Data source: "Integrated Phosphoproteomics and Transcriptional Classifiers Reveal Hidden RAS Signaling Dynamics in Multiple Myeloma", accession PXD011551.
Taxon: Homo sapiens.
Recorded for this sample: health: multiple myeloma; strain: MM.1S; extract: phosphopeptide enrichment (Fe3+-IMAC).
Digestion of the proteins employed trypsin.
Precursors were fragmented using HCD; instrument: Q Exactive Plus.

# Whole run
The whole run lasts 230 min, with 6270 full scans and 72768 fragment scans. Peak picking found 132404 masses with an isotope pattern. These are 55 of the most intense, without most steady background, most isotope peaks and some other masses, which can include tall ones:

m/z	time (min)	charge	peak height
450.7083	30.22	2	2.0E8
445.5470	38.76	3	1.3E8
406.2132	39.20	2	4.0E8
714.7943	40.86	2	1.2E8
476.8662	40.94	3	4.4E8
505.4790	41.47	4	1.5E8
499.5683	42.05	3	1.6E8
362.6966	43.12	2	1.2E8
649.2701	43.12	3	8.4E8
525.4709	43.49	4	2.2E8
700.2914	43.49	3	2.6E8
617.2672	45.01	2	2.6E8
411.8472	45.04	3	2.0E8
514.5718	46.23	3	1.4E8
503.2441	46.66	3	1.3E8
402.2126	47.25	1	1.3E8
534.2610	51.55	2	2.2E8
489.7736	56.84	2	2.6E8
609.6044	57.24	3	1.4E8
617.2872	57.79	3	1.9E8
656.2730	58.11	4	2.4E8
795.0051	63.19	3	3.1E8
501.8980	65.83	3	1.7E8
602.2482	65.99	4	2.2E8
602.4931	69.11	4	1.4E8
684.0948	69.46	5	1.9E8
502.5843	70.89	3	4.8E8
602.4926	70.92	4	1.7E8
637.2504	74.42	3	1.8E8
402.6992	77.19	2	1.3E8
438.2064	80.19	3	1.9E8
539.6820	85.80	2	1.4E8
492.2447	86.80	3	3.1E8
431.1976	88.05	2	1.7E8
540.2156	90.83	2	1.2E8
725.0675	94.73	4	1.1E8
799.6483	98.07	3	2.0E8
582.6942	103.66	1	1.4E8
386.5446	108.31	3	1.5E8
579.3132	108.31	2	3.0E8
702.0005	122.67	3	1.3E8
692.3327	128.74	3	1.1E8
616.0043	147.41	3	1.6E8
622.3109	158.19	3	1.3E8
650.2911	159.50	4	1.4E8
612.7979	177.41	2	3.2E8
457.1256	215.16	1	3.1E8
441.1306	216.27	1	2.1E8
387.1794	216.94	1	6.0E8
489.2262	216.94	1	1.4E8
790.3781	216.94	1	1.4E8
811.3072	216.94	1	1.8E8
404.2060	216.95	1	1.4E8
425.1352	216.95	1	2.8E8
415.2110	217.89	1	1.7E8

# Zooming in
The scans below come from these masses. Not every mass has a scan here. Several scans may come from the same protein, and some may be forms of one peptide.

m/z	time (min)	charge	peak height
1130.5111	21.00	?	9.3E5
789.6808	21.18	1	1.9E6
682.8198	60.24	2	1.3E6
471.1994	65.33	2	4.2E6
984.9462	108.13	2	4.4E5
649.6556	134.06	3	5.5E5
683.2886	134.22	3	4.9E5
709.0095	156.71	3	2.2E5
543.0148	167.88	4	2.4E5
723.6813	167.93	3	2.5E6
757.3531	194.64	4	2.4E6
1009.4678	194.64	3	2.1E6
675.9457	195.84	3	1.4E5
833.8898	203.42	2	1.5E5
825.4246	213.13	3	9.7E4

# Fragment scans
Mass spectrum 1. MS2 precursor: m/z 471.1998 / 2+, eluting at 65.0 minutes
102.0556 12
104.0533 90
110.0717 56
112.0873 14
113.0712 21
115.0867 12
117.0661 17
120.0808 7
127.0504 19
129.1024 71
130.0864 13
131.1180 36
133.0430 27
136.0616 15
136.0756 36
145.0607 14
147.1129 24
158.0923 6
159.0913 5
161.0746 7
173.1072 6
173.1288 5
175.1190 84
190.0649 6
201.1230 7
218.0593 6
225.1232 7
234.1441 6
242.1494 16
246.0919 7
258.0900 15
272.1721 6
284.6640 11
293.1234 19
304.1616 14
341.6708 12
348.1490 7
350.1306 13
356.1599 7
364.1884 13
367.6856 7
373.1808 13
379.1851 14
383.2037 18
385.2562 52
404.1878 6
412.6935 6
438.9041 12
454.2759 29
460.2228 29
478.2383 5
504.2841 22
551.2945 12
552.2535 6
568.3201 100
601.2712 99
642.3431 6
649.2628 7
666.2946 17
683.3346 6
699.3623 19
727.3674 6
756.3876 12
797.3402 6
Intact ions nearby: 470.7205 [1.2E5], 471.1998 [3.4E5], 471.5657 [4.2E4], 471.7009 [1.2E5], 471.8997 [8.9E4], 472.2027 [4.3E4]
Suggested sequence: SGMNS[Phospho]PLR
Probability: 99%
Also possible: -
Annotated peaks: 568.32 = y_5-H3PO4+ | 104.05 = Imm-M | 175.12 = y_1+ | 385.26 = y_3+ | 454.28 = y_4-H3PO4+ | 127.05 = b_2-H2O+ | 699.36 = y_6-H3PO4+ | 666.29 = y_5+ | 117.07 = a_2+ | 258.09 = b_3-H2O+ | 112.09 = Imm-R-NH3 | 145.06 = b_2+ | 756.39 = y_7-H3PO4+ | 284.66 = y_5-H3PO4++ | 158.09 = y_1-NH3+ | 552.25 = y_4+ | 797.34 = y_6+

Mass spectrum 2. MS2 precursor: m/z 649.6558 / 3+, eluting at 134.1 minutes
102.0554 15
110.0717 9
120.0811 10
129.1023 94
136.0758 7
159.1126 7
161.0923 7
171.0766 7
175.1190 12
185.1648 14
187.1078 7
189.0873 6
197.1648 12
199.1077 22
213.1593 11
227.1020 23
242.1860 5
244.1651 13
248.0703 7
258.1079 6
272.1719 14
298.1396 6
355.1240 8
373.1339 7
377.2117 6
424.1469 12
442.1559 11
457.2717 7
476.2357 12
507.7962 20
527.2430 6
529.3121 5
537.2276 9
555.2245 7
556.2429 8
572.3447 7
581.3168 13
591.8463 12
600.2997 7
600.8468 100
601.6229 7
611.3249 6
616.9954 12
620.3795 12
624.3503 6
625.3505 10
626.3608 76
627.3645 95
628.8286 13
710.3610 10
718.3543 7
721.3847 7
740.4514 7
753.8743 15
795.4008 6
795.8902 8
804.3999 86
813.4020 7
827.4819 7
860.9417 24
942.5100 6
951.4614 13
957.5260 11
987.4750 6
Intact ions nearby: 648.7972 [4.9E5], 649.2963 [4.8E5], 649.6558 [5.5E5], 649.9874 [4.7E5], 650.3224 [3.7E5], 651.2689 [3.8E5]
Suggested sequence: KITSYFLNEGS[Phospho]QARPR
Probability: 99%
Also possible: -
Annotated peaks: 627.36 = y_5+ | 804.40 = y_14-H3PO4++ | 860.94 = y_15-H3PO4++ | 753.87 = y_13-H3PO4++ | 102.06 = Imm-E | 272.17 = y_2+ | 628.83 = y_11-H3PO4++ | 175.12 = y_1+ | 617.00 = p-H3PO4+++ | 710.36 = y_12-H3PO4++ | 120.08 = Imm-F | 136.08 = Imm-Y | 377.21 = y_7-H3PO4++ | 242.19 = b_2+

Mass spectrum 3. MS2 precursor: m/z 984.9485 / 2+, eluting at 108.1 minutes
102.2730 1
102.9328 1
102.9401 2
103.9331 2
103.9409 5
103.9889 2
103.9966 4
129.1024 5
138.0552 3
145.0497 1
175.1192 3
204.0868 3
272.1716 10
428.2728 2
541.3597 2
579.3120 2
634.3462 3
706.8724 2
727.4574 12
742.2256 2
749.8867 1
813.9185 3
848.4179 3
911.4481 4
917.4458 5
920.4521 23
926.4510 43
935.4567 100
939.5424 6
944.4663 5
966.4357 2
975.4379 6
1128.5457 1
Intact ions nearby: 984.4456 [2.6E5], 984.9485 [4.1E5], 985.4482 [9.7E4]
Suggested sequence: SSS[Phospho]QSGSGPSSPDSVLRPR as its M+1 isotope
Probability: 55%
Also possible: S[Phospho]SSQSGSGPSSPDSVLRPR as its M+1 isotope, 30%; SS[Phospho]SQSGSGPSSPDSVLRPR as its M+1 isotope, 15%
Annotated peaks (best match): 935.46 = p-H3PO4++ | 727.46 = y_6+ | 272.17 = y_2+ | 939.54 = y_8+ | 975.44 = p-H2O++ | 175.12 = y_1+ | 813.92 = y_16++ | 848.42 = y_17-H3PO4++ | 634.35 = y_12++ | 541.36 = y_4+ | 428.27 = y_3+ | 749.89 = y_15++

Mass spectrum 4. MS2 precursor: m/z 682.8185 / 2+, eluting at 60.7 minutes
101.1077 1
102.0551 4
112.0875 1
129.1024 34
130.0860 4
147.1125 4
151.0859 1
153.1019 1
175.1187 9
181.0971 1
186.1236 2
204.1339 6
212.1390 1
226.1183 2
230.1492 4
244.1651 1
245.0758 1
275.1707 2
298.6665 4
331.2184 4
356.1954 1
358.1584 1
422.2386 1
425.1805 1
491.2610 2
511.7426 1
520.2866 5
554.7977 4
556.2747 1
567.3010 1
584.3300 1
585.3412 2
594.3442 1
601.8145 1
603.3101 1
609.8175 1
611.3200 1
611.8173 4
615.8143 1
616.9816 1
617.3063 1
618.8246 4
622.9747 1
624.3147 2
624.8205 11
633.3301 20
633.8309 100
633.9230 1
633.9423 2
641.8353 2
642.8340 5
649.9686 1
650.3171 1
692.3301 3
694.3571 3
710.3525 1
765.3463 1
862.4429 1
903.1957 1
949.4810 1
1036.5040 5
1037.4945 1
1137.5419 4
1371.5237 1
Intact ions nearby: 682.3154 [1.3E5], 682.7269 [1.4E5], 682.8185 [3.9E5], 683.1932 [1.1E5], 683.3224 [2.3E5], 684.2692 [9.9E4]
Suggested sequence: KTSSGLSNS[Phospho]FAGK as its M+1 isotope
Probability: 75%
Also possible: KTSSGLS[Phospho]NSFAGK as its M+1 isotope, 15%; KTSS[Phospho]GLSNSFAGK as its M+1 isotope, 5%
Annotated peaks (best match): 633.83 = p-H3PO4++ 13C | 129.10 = y_1-H2O+ | 633.33 = p-H3PO4++ | 204.13 = y_2+ | 1036.50 = y_11-H3PO4+ | 1137.54 = y_12-H3PO4+ | 147.11 = y_1+ | 130.09 = y_1-NH3+ | 230.15 = b_2+ | 692.33 = y_7-H3PO4+ | 275.17 = y_3+ | 186.12 = y_2-H2O+ | 491.26 = y_5-H3PO4+ | 422.24 = y_4+ | 212.14 = b_2-H2O+ | 862.44 = y_9-H3PO4+ | 101.11 = a_1+

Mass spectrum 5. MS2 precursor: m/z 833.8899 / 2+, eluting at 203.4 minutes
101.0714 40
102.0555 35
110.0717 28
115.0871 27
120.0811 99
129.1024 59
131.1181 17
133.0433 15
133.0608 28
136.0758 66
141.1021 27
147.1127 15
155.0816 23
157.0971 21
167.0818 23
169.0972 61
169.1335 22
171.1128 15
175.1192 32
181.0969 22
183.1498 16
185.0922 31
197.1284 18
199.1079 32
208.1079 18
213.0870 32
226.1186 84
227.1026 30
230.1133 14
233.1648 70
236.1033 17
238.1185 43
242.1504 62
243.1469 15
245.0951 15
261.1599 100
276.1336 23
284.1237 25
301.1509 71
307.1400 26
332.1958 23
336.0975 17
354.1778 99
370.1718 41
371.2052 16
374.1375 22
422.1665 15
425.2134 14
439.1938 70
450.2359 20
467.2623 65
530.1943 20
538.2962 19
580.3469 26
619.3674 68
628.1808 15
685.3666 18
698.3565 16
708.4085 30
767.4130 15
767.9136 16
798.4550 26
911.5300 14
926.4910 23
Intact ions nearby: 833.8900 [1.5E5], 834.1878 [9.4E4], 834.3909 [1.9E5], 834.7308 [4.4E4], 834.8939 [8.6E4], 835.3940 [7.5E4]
Suggested sequence: LFAPQQILQC[Carbamidomethyl]S[Phospho]PAN
Probability: 99%
Also possible: -
Annotated peaks: 261.16 = b_2+ | 354.18 = int. PQQ | 120.08 = Imm-F | 301.15 = y_3+ | 233.16 = a_2+ | 467.26 = int. PQQI | 370.17 = y_4-H3PO4+ | 101.07 = Imm-Q | 708.41 = int. PQQILQ | 133.06 = y_1+ | 798.46 = b_7+ | 580.35 = int. PQQIL | 284.12 = y_3-NH3+ | 332.20 = b_3+ | 685.37 = b_6+ | 336.10 = int. S[Phospho]PA | 628.18 = y_5+ | 133.04 = Imm-C(cam) | 243.15 = b_2-H2O+ | 911.53 = b_8+ | 425.21 = int. APQQ

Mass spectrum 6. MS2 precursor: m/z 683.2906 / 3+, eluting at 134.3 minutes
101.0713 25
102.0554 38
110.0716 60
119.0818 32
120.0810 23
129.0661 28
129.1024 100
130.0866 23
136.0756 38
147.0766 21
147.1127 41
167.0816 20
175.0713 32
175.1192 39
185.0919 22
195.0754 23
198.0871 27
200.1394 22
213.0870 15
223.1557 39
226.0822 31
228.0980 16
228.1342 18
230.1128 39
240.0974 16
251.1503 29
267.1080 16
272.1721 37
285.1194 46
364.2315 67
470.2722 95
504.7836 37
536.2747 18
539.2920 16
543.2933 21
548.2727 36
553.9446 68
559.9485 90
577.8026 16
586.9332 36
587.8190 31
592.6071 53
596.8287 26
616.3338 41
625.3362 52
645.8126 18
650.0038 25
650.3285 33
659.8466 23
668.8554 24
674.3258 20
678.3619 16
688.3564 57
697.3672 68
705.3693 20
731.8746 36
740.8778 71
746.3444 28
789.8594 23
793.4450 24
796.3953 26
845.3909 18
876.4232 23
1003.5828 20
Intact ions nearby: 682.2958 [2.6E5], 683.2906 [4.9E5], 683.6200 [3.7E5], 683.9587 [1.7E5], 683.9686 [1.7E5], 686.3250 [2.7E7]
Suggested sequence: SSS[Phospho]QSGSGPSS[Phospho]PDSVLRPR
Probability: 75%
Also possible: S[Phospho]SSQSGSGPSS[Phospho]PDSVLRPR, 10%; SS[Phospho]SQSGSGPSS[Phospho]PDSVLRPR, 10%
Annotated peaks (best match): 470.27 = y_8++ | 740.88 = y_15-H3PO4++ | 697.37 = y_14-H3PO4++ | 364.23 = y_6++ | 625.34 = y_12-H3PO4++ | 175.12 = y_1+ | 504.78 = y_9-H3PO4++ | 272.17 = y_2+ | 175.07 = b_2+ | 746.34 = y_14++ | 596.83 = y_11-H3PO4++ | 101.07 = Imm-Q | 668.86 = y_13-H3PO4++ | 789.86 = y_15++ | 147.08 = a_2+ | 674.33 = y_12++ | 845.39 = y_16-NH3++ | 645.81 = y_11++

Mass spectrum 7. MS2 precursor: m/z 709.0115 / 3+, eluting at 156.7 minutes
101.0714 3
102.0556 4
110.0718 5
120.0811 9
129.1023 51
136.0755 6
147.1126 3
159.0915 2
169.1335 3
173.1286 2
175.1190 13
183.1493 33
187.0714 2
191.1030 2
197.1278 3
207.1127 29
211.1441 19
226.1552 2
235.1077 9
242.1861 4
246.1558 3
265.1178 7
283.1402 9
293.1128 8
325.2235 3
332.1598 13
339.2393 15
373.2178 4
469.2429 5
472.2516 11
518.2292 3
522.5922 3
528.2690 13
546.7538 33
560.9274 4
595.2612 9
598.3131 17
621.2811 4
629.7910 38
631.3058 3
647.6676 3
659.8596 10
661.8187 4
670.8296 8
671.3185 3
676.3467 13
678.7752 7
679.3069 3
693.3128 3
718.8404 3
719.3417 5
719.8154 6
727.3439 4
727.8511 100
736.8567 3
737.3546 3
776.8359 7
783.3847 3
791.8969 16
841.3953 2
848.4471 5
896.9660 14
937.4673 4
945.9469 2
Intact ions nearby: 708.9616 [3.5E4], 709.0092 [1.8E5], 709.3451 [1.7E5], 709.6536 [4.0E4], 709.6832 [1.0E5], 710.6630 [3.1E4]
Suggested sequence: SFPIKPVPS[Phospho]PSWSGSC[Carbamidomethyl]RR
Probability: 85%
Also possible: -
Annotated peaks: 727.85 = y_13-H3PO4++ | 629.79 = y_11-H3PO4++ | 183.15 = int. PI-CO | 546.75 = y_9++ | 207.11 = a_2+ | 211.14 = int. PI | 791.90 = y_14-H3PO4++ | 339.24 = int. PIK | 896.97 = y_16-H3PO4++ | 332.16 = b_3+ | 175.12 = y_1+ | 676.35 = p-H3PO4+++ | 120.08 = Imm-F | 235.11 = b_2+ | 678.78 = y_11++ | 776.84 = y_13++ | 848.45 = y_15-H3PO4++ | 242.19 = int. IK | 169.13 = int. PV-CO | 737.35 = b_13-H2O++ 13C | 197.13 = int. PV | 736.86 = b_13-H2O++ | 325.22 = int. KPV | 159.09 = Imm-W | 945.95 = y_16++ | 226.16 = int. KP

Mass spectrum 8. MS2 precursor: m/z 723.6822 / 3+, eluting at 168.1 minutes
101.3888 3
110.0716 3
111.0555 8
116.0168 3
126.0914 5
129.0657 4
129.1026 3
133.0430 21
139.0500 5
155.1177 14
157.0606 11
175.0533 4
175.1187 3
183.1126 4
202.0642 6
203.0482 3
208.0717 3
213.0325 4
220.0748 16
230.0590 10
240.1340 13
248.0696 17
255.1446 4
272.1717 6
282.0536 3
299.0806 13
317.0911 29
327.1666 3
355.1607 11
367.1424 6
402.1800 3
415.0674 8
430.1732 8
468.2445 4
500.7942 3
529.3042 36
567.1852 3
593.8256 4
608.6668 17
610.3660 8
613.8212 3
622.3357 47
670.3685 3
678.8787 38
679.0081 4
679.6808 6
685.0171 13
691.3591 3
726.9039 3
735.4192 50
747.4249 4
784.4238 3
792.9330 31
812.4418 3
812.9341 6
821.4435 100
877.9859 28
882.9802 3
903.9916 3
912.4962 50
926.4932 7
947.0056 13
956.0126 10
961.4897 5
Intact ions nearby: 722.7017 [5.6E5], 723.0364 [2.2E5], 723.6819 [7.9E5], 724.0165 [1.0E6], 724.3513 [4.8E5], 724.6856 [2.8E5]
Suggested sequence: C[Carbamidomethyl]SS[Phospho]LGDLLGEGPRHPLQPR
Probability: 99%
Also possible: -
Annotated peaks: 821.44 = y_15++ | 735.42 = y_13++ | 912.50 = y_17-H3PO4++ | 622.34 = y_11++ | 678.88 = y_12++ | 529.30 = y_9++ | 792.93 = y_14++ | 317.09 = b_3-H3PO4+ | 877.99 = y_16++ | 133.04 = a_1+ | 248.07 = b_2+ | 220.07 = a_2+ | 956.01 = y_18-H3PO4++ | 230.06 = b_2-H2O+ | 610.37 = y_5+ | 415.07 = b_3+ | 430.17 = b_4-H3PO4+ | 812.93 = y_15-NH3++ | 272.17 = y_2+ | 961.49 = y_17++ | 747.42 = y_6+ | 255.14 = y_2-NH3+ | 593.83 = y_10++ | 670.37 = y_12-NH3++ | 175.12 = y_1+ | 812.44 = y_15-H2O++ | 613.82 = y_11-NH3++ | 500.79 = y_8++ | 784.42 = y_14-NH3++ | 726.90 = y_13-NH3++ | 110.07 = Imm-H

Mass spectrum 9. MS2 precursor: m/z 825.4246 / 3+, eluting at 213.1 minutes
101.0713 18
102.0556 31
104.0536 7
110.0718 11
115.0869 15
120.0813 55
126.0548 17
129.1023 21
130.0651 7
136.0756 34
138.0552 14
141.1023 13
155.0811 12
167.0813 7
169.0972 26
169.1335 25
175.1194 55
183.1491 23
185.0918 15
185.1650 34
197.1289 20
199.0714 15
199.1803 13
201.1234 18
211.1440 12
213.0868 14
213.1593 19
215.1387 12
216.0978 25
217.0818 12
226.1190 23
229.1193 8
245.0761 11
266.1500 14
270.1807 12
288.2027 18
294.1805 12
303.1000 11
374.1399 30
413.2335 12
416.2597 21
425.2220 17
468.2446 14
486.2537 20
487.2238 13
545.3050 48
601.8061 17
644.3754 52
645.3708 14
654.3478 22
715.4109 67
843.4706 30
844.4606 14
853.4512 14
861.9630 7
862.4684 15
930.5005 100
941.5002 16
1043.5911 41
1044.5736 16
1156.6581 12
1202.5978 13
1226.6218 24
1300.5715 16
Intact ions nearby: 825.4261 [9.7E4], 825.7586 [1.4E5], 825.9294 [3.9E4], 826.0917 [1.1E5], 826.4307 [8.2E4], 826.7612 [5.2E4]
Suggested sequence: VLGSEPAPVS[Phospho]AETLLSQAVEQLR
Probability: 75%
Also possible: VLGSEPAPVSAET[Phospho]LLSQAVEQLR, 25%
Annotated peaks (best match): 930.50 = y_8+ | 715.41 = y_6+ | 175.12 = y_1+ | 644.38 = y_5+ | 545.31 = y_4+ | 1043.59 = y_9+ | 185.17 = a_2+ | 102.06 = Imm-E | 843.47 = y_7+ | 169.10 = int. PA | 216.10 = int. SQ | 169.13 = int. PV-CO | 654.35 = b_7+ | 416.26 = y_3+ | 486.25 = b_5+ | 197.13 = int. PV | 213.16 = b_2+ | 101.07 = Imm-Q | 201.12 = int. LS | 288.20 = y_2+ | 1300.57 = b_13-H2O+ | 199.07 = int. SE-H2O | 266.15 = int. PAP | 468.24 = b_5-H2O+ | 141.10 = int. PA-CO | 413.23 = y_7-H2O++ | 217.08 = int. SE | 270.18 = b_3+ | 215.14 = int. TL | 1156.66 = y_10+ | 229.12 = int. VE | 861.96 = y_16-H3PO4++

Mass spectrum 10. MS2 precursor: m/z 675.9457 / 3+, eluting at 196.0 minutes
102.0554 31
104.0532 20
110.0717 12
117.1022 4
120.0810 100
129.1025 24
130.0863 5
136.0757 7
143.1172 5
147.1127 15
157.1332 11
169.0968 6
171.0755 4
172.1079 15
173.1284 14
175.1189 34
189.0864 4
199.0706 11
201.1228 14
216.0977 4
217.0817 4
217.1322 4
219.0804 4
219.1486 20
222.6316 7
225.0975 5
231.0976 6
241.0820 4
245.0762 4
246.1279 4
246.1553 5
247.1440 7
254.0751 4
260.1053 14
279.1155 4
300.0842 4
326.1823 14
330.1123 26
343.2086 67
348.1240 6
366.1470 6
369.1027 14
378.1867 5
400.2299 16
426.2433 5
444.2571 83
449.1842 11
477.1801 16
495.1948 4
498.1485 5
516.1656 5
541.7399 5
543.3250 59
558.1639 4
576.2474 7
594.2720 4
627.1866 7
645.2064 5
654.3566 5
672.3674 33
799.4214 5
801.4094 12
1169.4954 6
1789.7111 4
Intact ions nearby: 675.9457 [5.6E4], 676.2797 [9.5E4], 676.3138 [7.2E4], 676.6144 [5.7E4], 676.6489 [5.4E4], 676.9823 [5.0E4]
Suggested sequence: ESMFVFSS[Phospho]DDEEVTPAR
Probability: 55%
Also possible: ESMFVFS[Phospho]SDDEEVTPAR, 45%
Annotated peaks (best match): 120.08 = Imm-F | 444.26 = y_4+ | 343.21 = y_3+ | 543.33 = y_5+ | 175.12 = y_1+ | 672.37 = y_6+ | 102.06 = a_1+ | 330.11 = b_3-H2O+ | 219.15 = int. FV-CO | 104.05 = Imm-M | 477.18 = b_4-H2O+ | 172.11 = y_3++ | 326.18 = y_3-NH3+ | 201.12 = int. VT | 173.13 = int. VT-CO | 801.41 = y_7+ | 199.07 = b_2-H2O+ | 222.63 = y_4++ | 576.25 = b_5-H2O+ | 247.14 = int. FV | 348.12 = b_3+ | 169.10 = int. PA | 366.15 = int. SMF | 246.16 = y_2+ | 654.36 = y_6-H2O+ | 426.24 = y_4-H2O+ | 378.19 = int. MFV | 219.08 = int. SM | 245.08 = int. DE | 189.09 = a_2+ | 495.19 = b_4+ | 279.12 = int. MF | 217.08 = b_2+

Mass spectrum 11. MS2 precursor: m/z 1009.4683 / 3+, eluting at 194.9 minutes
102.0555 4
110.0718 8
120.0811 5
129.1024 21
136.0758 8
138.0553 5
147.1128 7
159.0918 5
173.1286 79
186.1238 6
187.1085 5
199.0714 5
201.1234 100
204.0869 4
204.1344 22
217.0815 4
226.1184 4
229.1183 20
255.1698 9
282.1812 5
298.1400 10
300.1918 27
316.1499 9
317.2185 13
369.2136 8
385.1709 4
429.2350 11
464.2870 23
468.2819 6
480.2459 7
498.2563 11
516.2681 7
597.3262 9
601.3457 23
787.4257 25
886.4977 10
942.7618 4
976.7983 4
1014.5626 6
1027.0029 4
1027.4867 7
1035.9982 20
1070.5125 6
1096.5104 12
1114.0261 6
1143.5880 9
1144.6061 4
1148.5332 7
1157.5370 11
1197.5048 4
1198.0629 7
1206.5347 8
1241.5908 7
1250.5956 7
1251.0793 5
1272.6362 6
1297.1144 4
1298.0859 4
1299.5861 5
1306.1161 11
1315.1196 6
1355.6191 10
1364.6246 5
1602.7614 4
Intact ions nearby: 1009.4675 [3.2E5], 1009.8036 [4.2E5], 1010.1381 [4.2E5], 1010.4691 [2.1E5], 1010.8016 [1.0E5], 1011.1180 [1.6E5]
Suggested sequence: SLVESVSSS[Phospho]PNKESNEEEQVWHFLGK
Probability: 95%
Also possible: -
Annotated peaks: 201.12 = b_2+ | 173.13 = a_2+ | 300.19 = b_3+ | 787.43 = y_6+ | 464.29 = y_4+ | 601.35 = y_5+ | 204.13 = y_2+ | 129.10 = y_1-H2O+ | 229.12 = int. VE | 1036.00 = y_17++ | 317.22 = y_3+ | 498.26 = b_5-H2O+ | 429.24 = b_4+ | 1157.54 = y_20-H3PO4++ | 298.14 = int. VES-H2O | 886.50 = y_7+ | 1143.59 = y_9+ | 597.33 = b_6-H2O+ | 316.15 = int. VES | 1206.53 = y_20++ | 110.07 = Imm-H | 1027.49 = y_17-NH3++ | 147.11 = y_1+ | 516.27 = b_5+ | 1250.60 = y_22-H3PO4++ | 1315.12 = y_23-H3PO4++ | 1070.51 = y_18-H3PO4++ | 1114.03 = y_19-H3PO4++ | 1272.64 = y_10+ | 186.12 = y_2-H2O+ | 282.18 = b_3-H2O+ | 199.07 = int. ES-H2O | 1299.59 = y_22++ | 120.08 = Imm-F | 187.11 = y_2-NH3+ | 159.09 = Imm-W | 942.76 = y_24+++ | 217.08 = int. ES | 976.80 = p-H3PO4+++ | 102.06 = Imm-E | 1602.76 = y_13+

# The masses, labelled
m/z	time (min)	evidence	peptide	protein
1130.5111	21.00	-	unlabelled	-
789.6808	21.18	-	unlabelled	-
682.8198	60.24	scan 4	KTSSGLSNS[Phospho]FAGK as its M+1 isotope (site uncertain)	SENP1
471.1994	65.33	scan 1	SGMNS[Phospho]PLR	ZNF148
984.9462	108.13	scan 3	SSS[Phospho]QSGSGPSSPDSVLRPR as its M+1 isotope (site uncertain)	LRCH4
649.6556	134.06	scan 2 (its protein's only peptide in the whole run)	KITSYFLNEGS[Phospho]QARPR	RNASEH2A (rests on one peptide)
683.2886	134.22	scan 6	SSS[Phospho]QSGSGPSS[Phospho]PDSVLRPR (site uncertain)	LRCH4
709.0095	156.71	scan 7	SFPIKPVPS[Phospho]PSWSGSC[Carbamidomethyl]RR	SENP1
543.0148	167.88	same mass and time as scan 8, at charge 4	C[Carbamidomethyl]SS[Phospho]LGDLLGEGPRHPLQPR	PLEKHO2
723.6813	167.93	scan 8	C[Carbamidomethyl]SS[Phospho]LGDLLGEGPRHPLQPR	PLEKHO2
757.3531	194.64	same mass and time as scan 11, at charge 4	SLVESVSSS[Phospho]PNKESNEEEQVWHFLGK	PPA2
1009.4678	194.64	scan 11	SLVESVSSS[Phospho]PNKESNEEEQVWHFLGK	PPA2
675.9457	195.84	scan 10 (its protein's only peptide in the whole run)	ESMFVFSS[Phospho]DDEEVTPAR (site uncertain)	SESN1 (rests on one peptide)
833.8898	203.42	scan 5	LFAPQQILQC[Carbamidomethyl]S[Phospho]PAN	TK1
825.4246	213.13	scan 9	VLGSEPAPVS[Phospho]AETLLSQAVEQLR (site uncertain)	PLEKHO2

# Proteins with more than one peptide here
- Scans 4 and 7: 2 peptides of Sentrin-specific protease 1 (SENP1, Q9P0U3). These scans cover residues 124-136 and 149-166 of its 644 residues.
- Scans 8 and 9: 2 peptides of Pleckstrin homology domain-containing family O member 2 (PLEKHO2, Q8TD55). These scans cover residues 388-406 and 430-452 of its 490 residues.